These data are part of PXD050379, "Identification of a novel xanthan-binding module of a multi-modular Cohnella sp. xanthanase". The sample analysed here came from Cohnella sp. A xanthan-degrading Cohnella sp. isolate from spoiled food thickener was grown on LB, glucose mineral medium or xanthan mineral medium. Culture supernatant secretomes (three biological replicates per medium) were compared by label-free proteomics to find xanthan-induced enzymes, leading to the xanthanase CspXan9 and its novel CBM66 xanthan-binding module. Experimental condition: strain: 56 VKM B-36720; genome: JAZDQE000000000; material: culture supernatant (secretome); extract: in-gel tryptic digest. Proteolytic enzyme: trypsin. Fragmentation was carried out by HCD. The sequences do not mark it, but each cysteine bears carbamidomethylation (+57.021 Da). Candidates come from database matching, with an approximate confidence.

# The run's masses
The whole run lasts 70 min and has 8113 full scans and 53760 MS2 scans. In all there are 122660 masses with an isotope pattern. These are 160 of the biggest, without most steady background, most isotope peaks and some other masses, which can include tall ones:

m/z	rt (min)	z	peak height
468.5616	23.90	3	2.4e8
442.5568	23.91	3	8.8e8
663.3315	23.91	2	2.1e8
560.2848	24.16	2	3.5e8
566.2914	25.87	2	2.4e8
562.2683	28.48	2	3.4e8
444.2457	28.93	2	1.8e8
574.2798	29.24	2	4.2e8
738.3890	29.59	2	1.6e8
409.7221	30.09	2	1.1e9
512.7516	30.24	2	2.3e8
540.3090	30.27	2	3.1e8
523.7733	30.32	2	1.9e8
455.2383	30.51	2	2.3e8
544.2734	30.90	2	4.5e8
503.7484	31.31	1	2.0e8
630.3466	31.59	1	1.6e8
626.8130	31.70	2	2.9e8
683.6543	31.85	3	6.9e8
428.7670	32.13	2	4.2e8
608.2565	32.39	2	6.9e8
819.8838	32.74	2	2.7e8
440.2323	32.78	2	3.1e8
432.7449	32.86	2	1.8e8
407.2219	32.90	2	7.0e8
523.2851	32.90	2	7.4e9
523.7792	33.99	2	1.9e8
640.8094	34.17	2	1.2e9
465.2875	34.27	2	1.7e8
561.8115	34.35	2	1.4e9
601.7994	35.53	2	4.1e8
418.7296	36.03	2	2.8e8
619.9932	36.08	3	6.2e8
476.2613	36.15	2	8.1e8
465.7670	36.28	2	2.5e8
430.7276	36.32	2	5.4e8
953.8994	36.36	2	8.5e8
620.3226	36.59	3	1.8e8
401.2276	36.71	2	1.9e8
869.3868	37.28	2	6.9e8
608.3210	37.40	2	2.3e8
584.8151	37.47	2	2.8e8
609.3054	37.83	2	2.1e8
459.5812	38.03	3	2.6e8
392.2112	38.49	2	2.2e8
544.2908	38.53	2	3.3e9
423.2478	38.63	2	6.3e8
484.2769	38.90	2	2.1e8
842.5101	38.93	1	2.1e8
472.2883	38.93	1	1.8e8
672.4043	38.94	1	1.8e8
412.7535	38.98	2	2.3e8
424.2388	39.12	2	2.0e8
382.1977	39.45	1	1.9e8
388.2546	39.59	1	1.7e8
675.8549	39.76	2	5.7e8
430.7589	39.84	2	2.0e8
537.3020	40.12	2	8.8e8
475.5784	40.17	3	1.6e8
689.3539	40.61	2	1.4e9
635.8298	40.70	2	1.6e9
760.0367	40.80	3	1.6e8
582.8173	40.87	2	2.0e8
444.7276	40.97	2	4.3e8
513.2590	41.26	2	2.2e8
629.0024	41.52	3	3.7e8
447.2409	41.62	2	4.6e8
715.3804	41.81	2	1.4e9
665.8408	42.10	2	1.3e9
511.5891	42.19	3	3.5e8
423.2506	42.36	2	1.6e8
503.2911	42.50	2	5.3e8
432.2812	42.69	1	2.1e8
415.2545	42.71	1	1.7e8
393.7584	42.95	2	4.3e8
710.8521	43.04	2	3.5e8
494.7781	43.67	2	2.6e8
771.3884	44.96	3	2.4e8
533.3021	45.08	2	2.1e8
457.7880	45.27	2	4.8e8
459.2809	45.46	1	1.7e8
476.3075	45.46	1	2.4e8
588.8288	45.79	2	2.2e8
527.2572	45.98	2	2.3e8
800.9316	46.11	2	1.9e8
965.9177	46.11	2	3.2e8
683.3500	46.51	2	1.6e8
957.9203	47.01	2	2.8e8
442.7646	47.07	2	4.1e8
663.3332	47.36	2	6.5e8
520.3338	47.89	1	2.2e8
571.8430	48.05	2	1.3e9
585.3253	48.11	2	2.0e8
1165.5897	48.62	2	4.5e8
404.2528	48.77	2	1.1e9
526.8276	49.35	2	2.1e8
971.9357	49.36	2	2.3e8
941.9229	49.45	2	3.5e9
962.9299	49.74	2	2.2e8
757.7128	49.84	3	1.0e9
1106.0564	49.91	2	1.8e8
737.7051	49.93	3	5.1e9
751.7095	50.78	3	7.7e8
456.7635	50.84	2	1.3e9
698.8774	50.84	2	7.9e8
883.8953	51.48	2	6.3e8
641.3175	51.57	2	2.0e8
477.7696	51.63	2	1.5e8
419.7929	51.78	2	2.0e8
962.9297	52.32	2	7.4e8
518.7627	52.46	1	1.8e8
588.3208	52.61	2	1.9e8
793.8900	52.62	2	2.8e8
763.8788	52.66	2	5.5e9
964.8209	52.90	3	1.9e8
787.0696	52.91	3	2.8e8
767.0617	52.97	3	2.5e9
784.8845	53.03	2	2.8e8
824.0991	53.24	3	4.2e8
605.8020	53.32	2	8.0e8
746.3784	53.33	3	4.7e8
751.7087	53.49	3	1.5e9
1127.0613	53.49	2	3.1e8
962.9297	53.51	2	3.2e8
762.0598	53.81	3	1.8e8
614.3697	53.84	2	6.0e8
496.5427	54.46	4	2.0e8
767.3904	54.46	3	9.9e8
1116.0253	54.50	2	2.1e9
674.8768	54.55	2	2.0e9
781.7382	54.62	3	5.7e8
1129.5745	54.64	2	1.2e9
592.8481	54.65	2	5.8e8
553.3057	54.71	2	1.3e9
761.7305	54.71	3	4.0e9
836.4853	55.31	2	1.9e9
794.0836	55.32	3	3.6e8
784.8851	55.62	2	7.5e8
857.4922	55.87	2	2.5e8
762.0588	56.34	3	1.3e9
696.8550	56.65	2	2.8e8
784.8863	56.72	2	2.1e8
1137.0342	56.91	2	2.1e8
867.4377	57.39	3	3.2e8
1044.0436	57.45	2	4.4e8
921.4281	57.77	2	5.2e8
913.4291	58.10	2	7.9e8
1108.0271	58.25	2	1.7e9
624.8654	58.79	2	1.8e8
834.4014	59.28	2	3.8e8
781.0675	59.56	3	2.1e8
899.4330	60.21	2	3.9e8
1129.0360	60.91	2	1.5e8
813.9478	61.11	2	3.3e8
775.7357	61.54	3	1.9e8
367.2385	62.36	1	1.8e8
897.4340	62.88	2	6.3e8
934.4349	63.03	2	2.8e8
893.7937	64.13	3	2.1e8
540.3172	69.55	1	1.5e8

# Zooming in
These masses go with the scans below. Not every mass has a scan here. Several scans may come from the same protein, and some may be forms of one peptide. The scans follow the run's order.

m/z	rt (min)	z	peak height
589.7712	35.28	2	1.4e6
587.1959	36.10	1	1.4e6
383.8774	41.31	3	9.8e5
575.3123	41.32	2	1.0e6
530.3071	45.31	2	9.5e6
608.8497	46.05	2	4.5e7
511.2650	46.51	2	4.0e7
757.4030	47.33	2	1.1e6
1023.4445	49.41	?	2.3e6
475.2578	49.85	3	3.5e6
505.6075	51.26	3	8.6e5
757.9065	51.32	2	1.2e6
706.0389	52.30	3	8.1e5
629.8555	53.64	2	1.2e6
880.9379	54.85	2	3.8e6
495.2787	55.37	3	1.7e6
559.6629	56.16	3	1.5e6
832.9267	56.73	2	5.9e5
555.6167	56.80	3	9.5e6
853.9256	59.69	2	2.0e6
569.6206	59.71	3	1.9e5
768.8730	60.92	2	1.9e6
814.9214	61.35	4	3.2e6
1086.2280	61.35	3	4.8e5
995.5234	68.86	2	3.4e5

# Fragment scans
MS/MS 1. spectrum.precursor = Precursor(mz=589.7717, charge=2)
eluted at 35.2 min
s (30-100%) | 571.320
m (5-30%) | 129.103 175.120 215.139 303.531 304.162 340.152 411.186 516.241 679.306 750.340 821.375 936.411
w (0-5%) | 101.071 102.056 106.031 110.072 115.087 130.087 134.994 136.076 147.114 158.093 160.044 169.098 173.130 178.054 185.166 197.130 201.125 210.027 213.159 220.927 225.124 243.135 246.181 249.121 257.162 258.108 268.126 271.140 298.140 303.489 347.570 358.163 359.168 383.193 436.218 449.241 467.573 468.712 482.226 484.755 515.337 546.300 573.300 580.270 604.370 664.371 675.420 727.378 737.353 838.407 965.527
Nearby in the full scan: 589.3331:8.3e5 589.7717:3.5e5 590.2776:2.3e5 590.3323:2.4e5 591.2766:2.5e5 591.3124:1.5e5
Candidate peptides: {"ELDAAYPDER": "99%"}
Annotated peaks: y4 516.241; y5 679.306; a2 215.139; y2 304.162; y1 175.120; y5 2+ 340.152; y6 750.340; y8 936.411; y7 2+ 411.186; y7 821.375; imm. Y 136.076; b2-H2O 225.124; b5-H2O 482.226; int. DAA 258.108; b2 243.135; b3 358.163; y8 2+ 468.712; y1-NH3 158.093; a1 102.056

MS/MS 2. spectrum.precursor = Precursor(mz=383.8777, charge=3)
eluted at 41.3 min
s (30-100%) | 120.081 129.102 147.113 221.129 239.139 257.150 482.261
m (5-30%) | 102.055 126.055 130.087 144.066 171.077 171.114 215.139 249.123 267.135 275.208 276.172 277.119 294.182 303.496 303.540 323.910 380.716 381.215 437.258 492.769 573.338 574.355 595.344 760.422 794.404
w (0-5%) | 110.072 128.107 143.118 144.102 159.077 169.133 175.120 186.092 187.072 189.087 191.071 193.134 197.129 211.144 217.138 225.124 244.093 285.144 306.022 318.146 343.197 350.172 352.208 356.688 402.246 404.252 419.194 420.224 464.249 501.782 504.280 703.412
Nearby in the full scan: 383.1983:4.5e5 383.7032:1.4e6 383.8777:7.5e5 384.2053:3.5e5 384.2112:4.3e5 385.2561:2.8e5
Candidate peptides: {"FELGEGLEKK": "99%"}
Annotated peaks: imm. F 120.081; y1-H2O 129.102; y1 147.113; a2 249.123; y7 760.422; imm. E 102.055; y1-NH3 130.087; y5 574.355; y7 2+ 380.716; b2 277.119; y8 2+ 437.258; y9-H2O 2+ 492.769; y2 275.208; y3 404.252; y6 703.412; int. GEG 244.093; y6-H2O 2+ 343.197; y9 2+ 501.782; y6 2+ 352.208

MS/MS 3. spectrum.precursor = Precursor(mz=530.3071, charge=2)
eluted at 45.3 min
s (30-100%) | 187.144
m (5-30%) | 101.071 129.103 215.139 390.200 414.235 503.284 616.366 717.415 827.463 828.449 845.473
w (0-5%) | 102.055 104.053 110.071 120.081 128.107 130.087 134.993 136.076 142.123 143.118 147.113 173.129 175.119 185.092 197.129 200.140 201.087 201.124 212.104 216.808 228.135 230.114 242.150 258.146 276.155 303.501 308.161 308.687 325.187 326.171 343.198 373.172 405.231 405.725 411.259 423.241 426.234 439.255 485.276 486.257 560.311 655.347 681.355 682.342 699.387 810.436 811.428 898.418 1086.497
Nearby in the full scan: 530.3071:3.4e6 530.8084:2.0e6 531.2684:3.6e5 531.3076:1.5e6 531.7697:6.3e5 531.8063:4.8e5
Candidate peptides: {"TIQTLLNEK": "99%"}
Annotated peaks: a2 187.144; y7 845.473; b2 215.139; y6 717.415; y7-NH3 828.449; y7-H2O 2+ 414.235; y3 390.200; imm. Q 101.071; y4 503.284; y7-H2O 827.463; y5 616.366; y1-H2O 129.103; y1 147.113; b3 343.198; y3-NH3 373.172; y2 276.155; int. QT 230.114; b2-H2O 197.129; y2-H2O 258.146; int. LN 228.135; y1-NH3 130.087; int. QT-H2O 212.104; b4-H2O 426.234; int. LN-CO 200.140; b3-NH3 326.171; int. IQ 242.150; b3-H2O 325.187; imm. E 102.055; y7 2+ 423.241; y5 2+ 308.687; y4-H2O 485.276; y4-NH3 486.257

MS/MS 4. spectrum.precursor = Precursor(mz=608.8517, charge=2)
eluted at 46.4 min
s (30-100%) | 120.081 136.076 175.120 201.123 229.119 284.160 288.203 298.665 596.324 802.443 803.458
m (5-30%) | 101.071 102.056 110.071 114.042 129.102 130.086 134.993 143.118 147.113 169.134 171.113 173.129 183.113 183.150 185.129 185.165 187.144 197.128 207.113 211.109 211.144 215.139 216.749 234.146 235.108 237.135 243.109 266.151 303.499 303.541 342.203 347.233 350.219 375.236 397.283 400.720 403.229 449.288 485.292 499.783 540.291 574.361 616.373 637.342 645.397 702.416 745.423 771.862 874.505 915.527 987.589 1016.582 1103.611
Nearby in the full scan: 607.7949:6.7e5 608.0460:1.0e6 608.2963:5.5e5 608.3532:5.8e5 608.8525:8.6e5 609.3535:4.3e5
Candidate peptides: {"ISTIGEQISIR": "99%"}
Annotated peaks: y7 802.443; b2 201.123; y2 288.203; y1 175.120; b3-H2O 284.160; y8 915.527; y10 1103.611; y9 1016.582; a2 173.129; imm. Q 101.071; y6 745.423; b2-H2O 183.113; y5 616.373; y3 375.236; imm. E 102.056; y9-H2O 2+ 499.783

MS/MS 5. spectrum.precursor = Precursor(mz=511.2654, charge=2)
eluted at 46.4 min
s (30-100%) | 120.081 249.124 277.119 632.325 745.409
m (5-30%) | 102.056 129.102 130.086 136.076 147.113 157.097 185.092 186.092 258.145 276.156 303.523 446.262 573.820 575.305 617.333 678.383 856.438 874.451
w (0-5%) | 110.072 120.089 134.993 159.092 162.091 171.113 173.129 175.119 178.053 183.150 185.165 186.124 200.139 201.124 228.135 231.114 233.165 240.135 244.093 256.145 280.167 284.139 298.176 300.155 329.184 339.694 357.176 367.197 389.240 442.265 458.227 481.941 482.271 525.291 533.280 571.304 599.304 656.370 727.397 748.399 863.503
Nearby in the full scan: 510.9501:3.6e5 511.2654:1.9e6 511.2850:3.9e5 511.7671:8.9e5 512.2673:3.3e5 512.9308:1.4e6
Against scan 2, this peptide measures about 128.10 Da lighter. Recurring here: scan 2's b2 and y1. Shifted by that mass: that scan's y3 to 276.156 (y2 here), y5 to 446.262 (y4 here), y6 to 575.305 (y5 here), y7 to 632.325 (y6 here).
Candidate peptides: {"FELGEGLEK": "99%"}
Annotated peaks: imm. F 120.081; a2 249.124; y7 745.409; b2 277.119; y6 632.325; y1-H2O 129.102; y8 874.451; y4 446.262; y1 147.113; y2 276.156; imm. E 102.056; y8-H2O 856.438; y2-H2O 258.145; y1-NH3 130.086; y5 575.305; int. LG 171.113; int. LGEG 357.176; int. GEG 244.093; int. ELG 300.155; y7-H2O 727.397; y3 389.240
Probable co-eluting peptide: SPLSPWGKPTLGYK [z=3] - b2 185.092; b3 298.176; y3 367.197; y6 678.383; y8 863.503

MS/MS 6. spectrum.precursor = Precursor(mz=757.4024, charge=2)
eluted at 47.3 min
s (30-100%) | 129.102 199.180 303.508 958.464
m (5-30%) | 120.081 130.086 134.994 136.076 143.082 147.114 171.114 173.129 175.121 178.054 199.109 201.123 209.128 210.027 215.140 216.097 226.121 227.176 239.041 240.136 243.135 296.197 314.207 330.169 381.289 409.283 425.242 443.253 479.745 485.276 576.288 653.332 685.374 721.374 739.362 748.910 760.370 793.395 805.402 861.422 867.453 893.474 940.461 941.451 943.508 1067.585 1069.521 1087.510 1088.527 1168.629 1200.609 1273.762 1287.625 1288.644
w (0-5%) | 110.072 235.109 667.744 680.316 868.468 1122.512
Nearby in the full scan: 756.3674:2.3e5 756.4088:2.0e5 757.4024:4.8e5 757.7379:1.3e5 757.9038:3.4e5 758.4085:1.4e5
Candidate peptides: {"LLSIEPTPSPNSMK": "99%"}
Annotated peaks: y9 958.464; y1-H2O 129.102; a2 199.180; b2 227.176; y7 760.370; b3-H2O 296.197; b3 314.207; y10 1087.510; y12 1287.625; int. LS 201.123; int. LS-CO 173.129; int. LSIE 443.253; int. SIE 330.169; y1 147.114; y10-H2O 1069.521; int. IE 243.135; y5 576.288; y9 2+ 479.745; y11 1200.609; y9-NH3 941.451; y1-NH3 130.086; y9-H2O 940.461; b4-H2O 409.283; int. PT-CO 171.114; y8 861.422; int. PT 199.109; int. IE-CO 215.140

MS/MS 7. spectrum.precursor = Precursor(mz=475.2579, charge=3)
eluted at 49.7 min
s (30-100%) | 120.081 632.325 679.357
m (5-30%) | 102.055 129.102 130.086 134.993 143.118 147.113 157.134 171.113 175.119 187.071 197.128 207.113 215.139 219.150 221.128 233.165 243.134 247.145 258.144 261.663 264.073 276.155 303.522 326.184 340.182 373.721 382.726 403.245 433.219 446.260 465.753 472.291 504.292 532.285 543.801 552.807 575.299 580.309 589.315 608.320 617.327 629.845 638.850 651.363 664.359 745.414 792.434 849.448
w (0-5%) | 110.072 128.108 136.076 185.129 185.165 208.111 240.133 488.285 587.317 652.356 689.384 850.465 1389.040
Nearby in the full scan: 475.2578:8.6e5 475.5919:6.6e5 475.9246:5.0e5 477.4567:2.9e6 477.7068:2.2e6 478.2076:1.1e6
Against scan 5, this peptide measures about 402.24 Da heavier. Recurring here: scan 5's y1, y2, y4, y5, y6 and y7. Moved by the same mass: that scan's b2 to 679.357 (b5 here).
Candidate peptides: {"FVRFELGEGLEK": "99%"}
Annotated peaks: imm. F 120.081; y6 632.325; b5 679.357; y1-H2O 129.102; y4 446.260; y10 2+ 589.315; a2 219.150; y11 2+ 638.850; y1 147.113; imm. E 102.055; y2 276.155; y2-H2O 258.144; b5 2+ 340.182; y7 745.414; y5 575.299; int. LG 171.113; int. EL-CO 215.139; y1-NH3 130.086; int. VRFE 532.285; int. EL 243.134; a5 651.363; b6 792.434; y11-H2O 2+ 629.845; int. LG-CO 143.118; b3 403.245; int. GE 187.071; y10-H2O 2+ 580.309; b2 247.145; int. RFE 433.219

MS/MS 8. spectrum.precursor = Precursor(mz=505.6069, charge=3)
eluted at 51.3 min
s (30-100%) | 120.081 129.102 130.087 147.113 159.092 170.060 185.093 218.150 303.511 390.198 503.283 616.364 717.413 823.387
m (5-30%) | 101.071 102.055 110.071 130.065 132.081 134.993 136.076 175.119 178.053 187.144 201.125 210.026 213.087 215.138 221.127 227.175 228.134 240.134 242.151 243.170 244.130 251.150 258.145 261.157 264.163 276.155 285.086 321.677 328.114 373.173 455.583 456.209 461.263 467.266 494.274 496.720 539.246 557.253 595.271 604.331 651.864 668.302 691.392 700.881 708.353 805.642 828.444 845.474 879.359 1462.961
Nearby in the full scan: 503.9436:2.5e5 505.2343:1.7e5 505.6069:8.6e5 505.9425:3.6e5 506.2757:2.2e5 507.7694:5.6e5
Relative to scan 3, this peptide measures about 455.20 Da heavier. Recurring here: scan 3's y1, y2, y3, y4, y5, y6 and y7.
Candidate peptides: {"DPDKTIQTLLNEK": "99%"}
Annotated peaks: y6 717.413; y4 503.283; y1-NH3 130.087; y1-H2O 129.102; y1 147.113; a2 185.093; y5 616.364; y3 390.198; imm. Q 101.071; y7-NH3 828.444; y2 276.155; y12 3+ 467.266; y11 2+ 651.864; y7 845.474; b5 557.253; b2 213.087; y12-H2O 2+ 691.392; b4 456.209; imm. E 102.055; y3-NH3 373.173; y2-H2O 258.145; b5-H2O 539.246; b3 328.114

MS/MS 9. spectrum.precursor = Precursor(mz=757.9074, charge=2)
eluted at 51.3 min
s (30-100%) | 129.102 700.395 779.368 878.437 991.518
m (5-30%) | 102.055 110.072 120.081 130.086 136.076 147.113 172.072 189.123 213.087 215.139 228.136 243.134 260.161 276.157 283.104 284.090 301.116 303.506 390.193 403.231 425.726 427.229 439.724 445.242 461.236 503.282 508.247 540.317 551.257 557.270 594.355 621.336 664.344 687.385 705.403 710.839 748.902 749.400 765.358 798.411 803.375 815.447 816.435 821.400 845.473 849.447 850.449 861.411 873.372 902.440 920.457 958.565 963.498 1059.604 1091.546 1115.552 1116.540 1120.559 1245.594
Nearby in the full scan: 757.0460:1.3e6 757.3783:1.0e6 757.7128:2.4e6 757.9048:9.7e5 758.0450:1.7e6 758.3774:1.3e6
The same neutral mass as scan 8, at another charge and at about the same time. Recurring here: scan 8's b2, y1, y2, y3, y4 and y7.
Candidate peptides: {"DPDKTIQTLLNEK": "99%"}
Annotated peaks: y12 2+ 700.395; y1-H2O 129.102; imm. E 102.055; y3 390.193; y1 147.113; y9 1059.604; precursor-NH3 2+ 749.400; y1-NH3 130.086; y8 958.565; y4 503.282; b7 798.411; y7 845.473; y10 2+ 594.355; b2 213.087; precursor-H2O 2+ 748.902; y2 276.157

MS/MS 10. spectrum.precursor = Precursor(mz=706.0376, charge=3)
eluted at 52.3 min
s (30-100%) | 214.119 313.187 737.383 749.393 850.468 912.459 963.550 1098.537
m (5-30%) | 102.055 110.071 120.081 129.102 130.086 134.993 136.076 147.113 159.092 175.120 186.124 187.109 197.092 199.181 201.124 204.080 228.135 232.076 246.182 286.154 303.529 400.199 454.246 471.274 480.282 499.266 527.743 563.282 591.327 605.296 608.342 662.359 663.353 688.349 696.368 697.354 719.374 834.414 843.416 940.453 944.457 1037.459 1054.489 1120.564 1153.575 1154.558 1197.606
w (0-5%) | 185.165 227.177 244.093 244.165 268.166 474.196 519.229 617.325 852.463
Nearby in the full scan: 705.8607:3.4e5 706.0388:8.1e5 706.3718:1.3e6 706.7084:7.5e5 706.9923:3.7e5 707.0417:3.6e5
Candidate peptides: {"LNKYYEENVLLEQSFVK": "99%"}
Annotated peaks: y7 850.468; y8 963.550; y6 737.383; imm. Y 136.076; y1-H2O 129.102; y1 147.113; b8 1054.489; y1-NH3 130.086; b2 228.135; imm. F 120.081; y4 480.282; y5 608.342; imm. E 102.055; y6-H2O 719.374; b8 2+ 527.743; b7 940.453; y2 246.182; b8-NH3 1037.459; b8-NH3 2+ 519.229

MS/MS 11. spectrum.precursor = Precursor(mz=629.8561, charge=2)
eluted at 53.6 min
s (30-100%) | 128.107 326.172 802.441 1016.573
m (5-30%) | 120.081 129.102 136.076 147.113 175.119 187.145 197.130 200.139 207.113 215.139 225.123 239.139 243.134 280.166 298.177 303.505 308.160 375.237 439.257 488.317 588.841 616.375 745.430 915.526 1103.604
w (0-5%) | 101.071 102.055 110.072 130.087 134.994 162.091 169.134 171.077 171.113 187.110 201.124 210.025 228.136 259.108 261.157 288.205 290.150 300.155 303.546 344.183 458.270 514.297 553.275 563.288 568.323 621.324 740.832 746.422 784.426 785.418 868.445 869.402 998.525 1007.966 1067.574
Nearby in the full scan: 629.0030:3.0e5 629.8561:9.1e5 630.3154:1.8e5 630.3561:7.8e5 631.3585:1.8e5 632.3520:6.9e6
Against scan 4, this peptide measures about 42.01 Da heavier. The peaks in common include that scan's y2, y3, y5, y6, y7, y8, y9 and y10. Shifted by that mass: scan 4's b2 to 243.134.
Candidate peptides: {"[Acetyl]-ISTIGEQISIR": "90%"}
Annotated peaks: y7 802.441; a1 128.107; y9 1016.573; b3-H2O 326.172; y8 915.526; a2 215.139; b2-H2O 225.123; y10 1103.604; b2 243.134; y3 375.237; y5 616.375; y1 175.119; y6 745.430; y4 488.317; b4-H2O 439.257; b3 344.183; b10-NH3 1067.574; imm. E 102.055; y7-NH3 785.418; y2 288.205; y7-H2O 784.426; int. IS 201.124; int. IG 171.113; imm. Q 101.071; b5 514.297; int. IGE 300.155; y8 2+ 458.270

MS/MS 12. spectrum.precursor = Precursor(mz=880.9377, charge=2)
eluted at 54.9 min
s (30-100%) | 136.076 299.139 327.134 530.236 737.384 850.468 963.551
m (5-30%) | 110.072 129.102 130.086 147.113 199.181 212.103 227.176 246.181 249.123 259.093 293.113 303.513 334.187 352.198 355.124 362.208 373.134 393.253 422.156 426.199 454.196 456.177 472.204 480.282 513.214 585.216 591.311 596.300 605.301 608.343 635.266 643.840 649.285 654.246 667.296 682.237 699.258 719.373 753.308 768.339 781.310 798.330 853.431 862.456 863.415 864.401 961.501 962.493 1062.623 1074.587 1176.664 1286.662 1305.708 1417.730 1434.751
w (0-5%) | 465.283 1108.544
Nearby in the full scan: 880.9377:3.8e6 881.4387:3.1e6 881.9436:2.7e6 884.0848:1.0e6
Compared with scan 10, the neutral mass is about 355.23 Da lighter. The peaks in common include that scan's y1, y2, y4, y5, y6, y7 and y8. Shifted by that mass: scan 10's b7 to 585.216 (b4 here), b8 to 699.258 (b5 here).
Candidate peptides: {"YYEENVLLEQSFVK": "90%"}
Annotated peaks: a2 299.139; y8 963.551; imm. Y 136.076; y7 850.468; b2 327.134; y6 737.384; y12 1434.751; y10 1176.664; y11 1305.708; y1 147.113; b3 456.177; y5 608.343; y9 1062.623; y4 480.282; int. YE 293.113; b6 798.330; b5-NH3 682.237; int. EEN 373.134; int. YEE 422.156; b4 585.216; y1-NH3 130.086; int. EEN-H2O 355.124; int. EE 259.093; y2 246.181; int. LL-CO 199.181; y1-H2O 129.102; y3 393.253; b5 699.258; y6-H2O 719.373; b6-NH3 781.310; int. EENV 472.204; y5-NH3 591.311; y12-NH3 1417.730; int. LL 227.176

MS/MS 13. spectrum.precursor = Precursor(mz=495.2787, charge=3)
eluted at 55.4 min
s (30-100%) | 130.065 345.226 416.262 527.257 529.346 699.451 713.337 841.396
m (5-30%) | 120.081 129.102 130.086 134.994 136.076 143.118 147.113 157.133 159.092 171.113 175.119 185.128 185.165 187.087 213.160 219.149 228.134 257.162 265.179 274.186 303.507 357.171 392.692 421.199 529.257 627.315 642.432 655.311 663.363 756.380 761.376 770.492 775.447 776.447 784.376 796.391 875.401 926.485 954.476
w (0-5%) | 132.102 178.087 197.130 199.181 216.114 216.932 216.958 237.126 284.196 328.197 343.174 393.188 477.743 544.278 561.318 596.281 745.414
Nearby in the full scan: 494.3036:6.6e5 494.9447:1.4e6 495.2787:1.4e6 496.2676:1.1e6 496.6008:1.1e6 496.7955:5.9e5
Candidate peptides: {"RPSADWAGILAAVR isolated at M+1": "99%"}
Annotated peaks: y5 529.346; b8 841.396; y4 416.262; y7 699.451; b5 527.257; y3 345.226; b6 713.337; imm. W 159.092; y1 175.119; b9 954.476; int. GI-CO 143.118; b7 784.376; y5 2+ 265.179; b6 2+ 357.171; a9 926.485; int. GI 171.113; b7 2+ 392.692; b8 2+ 421.199; y8 770.492; y6 642.432; y2-NH3 257.162; a7 756.380; int. LA-CO 157.133; int. LA 185.128; y2 274.186; int. GIL 284.196; b9 2+ 477.743; y3-NH3 328.197

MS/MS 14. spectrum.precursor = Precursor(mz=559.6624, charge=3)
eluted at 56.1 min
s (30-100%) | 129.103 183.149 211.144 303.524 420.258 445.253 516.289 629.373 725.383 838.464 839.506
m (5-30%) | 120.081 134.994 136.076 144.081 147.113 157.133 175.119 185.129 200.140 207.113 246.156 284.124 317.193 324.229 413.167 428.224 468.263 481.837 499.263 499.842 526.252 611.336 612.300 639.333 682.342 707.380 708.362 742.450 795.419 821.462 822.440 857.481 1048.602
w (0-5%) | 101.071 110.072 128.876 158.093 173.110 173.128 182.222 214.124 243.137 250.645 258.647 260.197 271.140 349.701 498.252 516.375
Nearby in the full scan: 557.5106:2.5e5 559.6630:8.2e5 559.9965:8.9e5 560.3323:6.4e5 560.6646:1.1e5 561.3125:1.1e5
Candidate peptides: {"AKPDAELLPLLAQAAR": "98%"}
Annotated peaks: y8 839.506; y6 629.373; y5 516.289; y8 2+ 420.258; b8 838.464; int. LP-CO 183.149; int. LP 211.144; b7 725.383; y4 445.253; int. PDAEL 526.252; y7 742.450; int. PDAE 413.167; int. PDAELL 639.333; b10 1048.602; b6 612.300; y1 175.119; y3 317.193; b9 2+ 468.263; int. LLP 324.229; b2 200.140; int. PDA 284.124; y4-NH3 428.224; int. LA-CO 157.133; b7-NH3 708.362; y5-NH3 499.263; y2 246.156; int. LA 185.129; y5 2+ 258.647; imm. Q 101.071; y1-NH3 158.093; int. AQA 271.140

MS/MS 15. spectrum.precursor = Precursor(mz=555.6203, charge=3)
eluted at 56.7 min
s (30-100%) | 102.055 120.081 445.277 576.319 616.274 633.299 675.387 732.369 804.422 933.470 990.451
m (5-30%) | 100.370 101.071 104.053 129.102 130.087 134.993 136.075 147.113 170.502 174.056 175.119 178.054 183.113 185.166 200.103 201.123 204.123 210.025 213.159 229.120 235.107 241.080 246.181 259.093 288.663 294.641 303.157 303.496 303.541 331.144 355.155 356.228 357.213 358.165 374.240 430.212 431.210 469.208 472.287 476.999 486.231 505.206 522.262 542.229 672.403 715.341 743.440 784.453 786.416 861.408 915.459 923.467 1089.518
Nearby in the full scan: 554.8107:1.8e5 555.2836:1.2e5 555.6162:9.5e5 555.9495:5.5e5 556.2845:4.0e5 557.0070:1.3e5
Candidate peptides: {"KQDNFVEEVMAQVK": "90%"}
Annotated peaks: b5 633.299; y5 576.319; y4 445.277; b2-H2O 2+ 120.081; y6 675.387; imm. E 102.055; y8 933.470; b8 990.451; b6 732.369; y7 804.422; b5-NH3 616.274; b7 861.408; y1 147.113; b4 486.231; int. MAQ 331.144; y8-H2O 915.459; imm. M 104.053; y1-H2O 129.102; int. EE 259.093; int. VE-CO 201.123; y3 374.240; y3-NH3 357.213; b4-NH3 469.208; y2 246.181; int. AQ 200.103; y5 2+ 288.663; b6-NH3 715.341; b4-NH3 2+ 235.107; y3-H2O 356.228; imm. Q 101.071; int. VE 229.120; y1-NH3 130.087; b9 1089.518; b7 2+ 431.210; int. VMAQ 430.212; y7-H2O 786.416; int. QDNF 505.206; int. EE-H2O 241.080

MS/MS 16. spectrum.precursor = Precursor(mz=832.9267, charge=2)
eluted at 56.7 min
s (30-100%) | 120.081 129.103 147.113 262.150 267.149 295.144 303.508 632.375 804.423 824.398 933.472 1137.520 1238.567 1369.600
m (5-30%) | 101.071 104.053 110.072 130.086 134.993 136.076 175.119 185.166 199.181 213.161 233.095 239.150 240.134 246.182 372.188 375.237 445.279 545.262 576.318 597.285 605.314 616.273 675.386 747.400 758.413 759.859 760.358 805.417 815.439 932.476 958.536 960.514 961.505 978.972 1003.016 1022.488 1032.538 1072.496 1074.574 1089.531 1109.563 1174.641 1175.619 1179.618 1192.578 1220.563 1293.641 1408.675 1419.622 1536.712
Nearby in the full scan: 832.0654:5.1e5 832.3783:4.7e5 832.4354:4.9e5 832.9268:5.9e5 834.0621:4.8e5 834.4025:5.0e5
Same neutral mass as scan 15, at another charge and at about the same time. Recurring here: scan 15's b9, y1, y2, y4, y5, y6, y7 and y8.
Candidate peptides: {"KQDNFVEEVMAQVK": "90%"}
Annotated peaks: imm. F 120.081; y1-H2O 129.103; y1 147.113; y8 933.472; y7 804.423; precursor-NH3 2+ 824.398; y9 1032.538; y12 1408.675; y1-NH3 130.086; y5 576.318; imm. M 104.053; b9 1089.531; y2 246.182; imm. Q 101.071; y6 675.386; b10 1220.563; y10 1179.618; y4 445.279; b9-NH3 1072.496; y13-NH3 2+ 760.358; b2-NH3 240.134; b3 372.188; b5-NH3 616.273; b2-H2O 239.150; b13 2+ 759.859; b9 2+ 545.262; y11 1293.641

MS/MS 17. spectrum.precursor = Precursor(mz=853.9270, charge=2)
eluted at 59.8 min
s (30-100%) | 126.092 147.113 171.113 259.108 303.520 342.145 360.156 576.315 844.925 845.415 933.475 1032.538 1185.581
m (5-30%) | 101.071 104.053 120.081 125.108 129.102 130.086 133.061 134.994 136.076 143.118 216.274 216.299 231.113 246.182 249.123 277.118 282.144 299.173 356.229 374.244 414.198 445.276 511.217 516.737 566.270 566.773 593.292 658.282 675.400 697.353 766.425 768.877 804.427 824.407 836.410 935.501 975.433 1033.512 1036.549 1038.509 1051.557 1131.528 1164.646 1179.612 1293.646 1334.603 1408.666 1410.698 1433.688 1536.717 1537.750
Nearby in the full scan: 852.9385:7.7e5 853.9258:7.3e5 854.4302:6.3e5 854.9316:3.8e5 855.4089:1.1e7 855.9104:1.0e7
Against scan 15, this peptide measures about 42.00 Da heavier. The peaks in common include scan 15's y1, y2, y3, y4, y5, y7 and y8. Shifted by that mass: that scan's b9 to 1131.528.
Candidate peptides: {"[Acetyl]-KQDNFVEEVMAQVK": "90%"}
Annotated peaks: precursor-NH3 2+ 845.415; y9 1032.538; y8 933.475; y1 147.113; b1 171.113; precursor-H2O 2+ 844.925; y5 576.315; y2 246.182; y12 1408.666; y1-H2O 129.102; y4 445.276; imm. F 120.081; b9 1131.528; y10 1179.612; b9 2+ isotope 566.773; a1 143.118; b9 2+ 566.270; y7 804.427; b2 299.173; y11 1293.646; b4-NH3 511.217; imm. M 104.053; y1-NH3 130.086; y3 374.244; b8 2+ 516.737; b3 414.198; imm. Q 101.071; y13 2+ 768.877; y3-H2O 356.229; b2-NH3 282.144; y13 1536.717; b5-NH3 658.282

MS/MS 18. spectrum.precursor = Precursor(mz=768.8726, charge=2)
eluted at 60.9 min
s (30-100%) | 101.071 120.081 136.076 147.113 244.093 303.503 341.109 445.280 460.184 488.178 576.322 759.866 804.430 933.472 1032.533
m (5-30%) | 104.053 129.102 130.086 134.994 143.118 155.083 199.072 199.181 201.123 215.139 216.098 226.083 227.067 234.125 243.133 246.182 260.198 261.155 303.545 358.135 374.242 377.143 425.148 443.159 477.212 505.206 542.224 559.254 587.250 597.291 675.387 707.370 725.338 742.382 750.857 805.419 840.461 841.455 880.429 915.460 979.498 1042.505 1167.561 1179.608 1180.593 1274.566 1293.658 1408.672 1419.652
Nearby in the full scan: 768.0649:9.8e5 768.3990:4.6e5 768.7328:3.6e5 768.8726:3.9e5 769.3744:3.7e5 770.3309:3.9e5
Relative to scan 16, the neutral mass is about 128.11 Da lighter. The peaks in common include that scan's y5, y6, y7, y8, y9, y10, y11 and y12.
Candidate peptides: {"QDNFVEEVMAQVK": "99%"}
Annotated peaks: y8 933.472; precursor-H2O 2+ 759.866; y9 1032.533; imm. F 120.081; b3-NH3 341.109; b4-NH3 488.178; y5 576.322; y1 147.113; y4 445.280; b2 244.093; a1 101.071; y7 804.430; b3 358.135; y6 675.387; b4 505.206; y1-H2O 129.102; y10 1179.608; y8-H2O 915.460; b2-H2O 226.083; y2 246.182; y1-NH3 130.086; b5-NH3 587.250; a2 216.098; b2-NH3 227.067; y3 374.242; y11 1293.658; imm. M 104.053; y12 1408.672; int. DNF 377.143; a4 477.212

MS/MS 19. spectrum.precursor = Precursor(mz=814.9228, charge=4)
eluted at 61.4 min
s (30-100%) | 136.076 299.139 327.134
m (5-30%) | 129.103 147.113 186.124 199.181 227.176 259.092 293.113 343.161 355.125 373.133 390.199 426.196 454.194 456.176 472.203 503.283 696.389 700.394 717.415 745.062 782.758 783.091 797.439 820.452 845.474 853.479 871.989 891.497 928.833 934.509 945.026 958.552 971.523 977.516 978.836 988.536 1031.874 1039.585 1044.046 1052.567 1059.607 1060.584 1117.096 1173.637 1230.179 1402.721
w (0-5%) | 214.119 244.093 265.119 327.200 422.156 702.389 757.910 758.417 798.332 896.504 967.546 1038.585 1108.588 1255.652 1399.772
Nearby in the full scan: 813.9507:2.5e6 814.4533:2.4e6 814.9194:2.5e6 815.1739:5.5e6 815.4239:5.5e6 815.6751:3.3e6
Relative to scan 12, the neutral mass is about 1495.80 Da heavier. Recurring here: that scan's b2, b3, b6 and y1.
Candidate peptides: {"YYEENVLLEQSFVKDPDKTIQTLLNEK": "99%"}
Annotated peaks: a2 299.139; imm. Y 136.076; b2 327.134; y12 2+ 700.394; y21 3+ 820.452; y25 3+ 977.516; y20 2+ 1173.637; y21 2+ 1230.179; y20 3+ isotope 783.091; y19 2+ 1117.096; b3 456.176; y24 3+ 934.509; y17 2+ 988.536; y20 3+ 782.758; int. LL 227.176; y23 3+ 891.497; y18 2+ 1052.567; int. EEN 373.133; y7 845.474; int. EEN-H2O 355.125; y1-H2O 129.103; int. LL-CO 199.181; y19 3+ 745.062; y6 717.415; int. YE 293.113; y22 3+ 853.479; y3 390.199; int. EENV 472.203; y9 1059.607; int. ENV 343.161; y4 503.283; int. NV-CO 186.124; int. EE 259.092; y26 3+ 1031.874; y16 2+ 945.026; y18-NH3 2+ 1044.046; y1 147.113; y8 958.552; int. NV 214.119; int. YEE 422.156; y12 1399.772; b6 798.332; y19-NH3 2+ 1108.588; y13 2+ isotope 758.417; y13 2+ 757.910; int. YE-CO 265.119; int. EN 244.093

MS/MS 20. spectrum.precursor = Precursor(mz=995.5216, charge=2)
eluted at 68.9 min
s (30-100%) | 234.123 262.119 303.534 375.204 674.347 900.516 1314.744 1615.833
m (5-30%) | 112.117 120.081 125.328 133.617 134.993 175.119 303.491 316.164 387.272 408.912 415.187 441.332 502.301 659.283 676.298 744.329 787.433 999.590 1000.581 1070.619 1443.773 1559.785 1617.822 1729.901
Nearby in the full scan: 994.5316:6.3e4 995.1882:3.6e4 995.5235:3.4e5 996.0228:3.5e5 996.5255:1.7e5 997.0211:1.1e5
Candidate peptides: {"NFIGDEPFAVLLGDDIVR": "99%"}
Annotated peaks: y12 1314.744; b2 262.119; b3 375.204; a2 234.123; y15 1615.833; y6 674.347; y8 900.516; y7 787.433; y9 999.590; y10 1070.619; y13 1443.773; imm. F 120.081; y4 502.301; y1 175.119; y3 387.272; int. PFA 316.164; b6 676.298

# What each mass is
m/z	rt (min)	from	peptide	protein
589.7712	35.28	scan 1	ELDAAYPDER	Conserved virulence factor C family protein (A0ABT6TBS9)
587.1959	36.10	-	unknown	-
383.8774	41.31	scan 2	FELGEGLEKK	tsf
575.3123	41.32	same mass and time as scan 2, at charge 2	FELGEGLEKK	tsf
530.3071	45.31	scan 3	TIQTLLNEK	tsf
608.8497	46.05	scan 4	ISTIGEQISIR	tsf
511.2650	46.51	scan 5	FELGEGLEK	tsf
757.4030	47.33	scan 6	LLSIEPTPSPNSMK	Conserved virulence factor C family protein (A0ABT6TBS9)
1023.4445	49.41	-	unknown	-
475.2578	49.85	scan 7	FVRFELGEGLEK	tsf
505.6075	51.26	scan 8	DPDKTIQTLLNEK	tsf
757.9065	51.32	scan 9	DPDKTIQTLLNEK	tsf
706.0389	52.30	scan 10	LNKYYEENVLLEQSFVK	tsf
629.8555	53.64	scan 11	[Acetyl]-ISTIGEQISIR	tsf
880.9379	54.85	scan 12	YYEENVLLEQSFVK	tsf
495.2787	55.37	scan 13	RPSADWAGILAAVR isolated at M+1	Conserved virulence factor C family protein (A0ABT6TBS9)
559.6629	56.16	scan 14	AKPDAELLPLLAQAAR	Conserved virulence factor C family protein (A0ABT6TBS9)
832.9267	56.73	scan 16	KQDNFVEEVMAQVK	tsf
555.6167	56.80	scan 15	KQDNFVEEVMAQVK	tsf
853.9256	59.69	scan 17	[Acetyl]-KQDNFVEEVMAQVK	tsf
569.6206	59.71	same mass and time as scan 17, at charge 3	[Acetyl]-KQDNFVEEVMAQVK	tsf
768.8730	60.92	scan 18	QDNFVEEVMAQVK	tsf
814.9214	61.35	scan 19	YYEENVLLEQSFVKDPDKTIQTLLNEK	tsf
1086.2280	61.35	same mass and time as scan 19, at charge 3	YYEENVLLEQSFVKDPDKTIQTLLNEK	tsf
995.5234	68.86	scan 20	NFIGDEPFAVLLGDDIVR	galU

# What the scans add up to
- Scans 1, 6, 13 and 14: 4 peptides of Conserved virulence factor C family protein (KB449_04070, A0ABT6TBS9, Cohnella hashimotonis). These scans cover residues 3-16, 67-80, 174-183 and 240-255 of its 395 residues.
- Scans 2, 3, 4, 5, 7, 8, 9, 10, 11, 12, 15, 16, 17, 18 and 19: 11 peptides of Elongation factor Ts (tsf, A0ABT6TH80, Cohnella hashimotonis). These scans cover residues 148-188 and 190-215 of its 216 residues.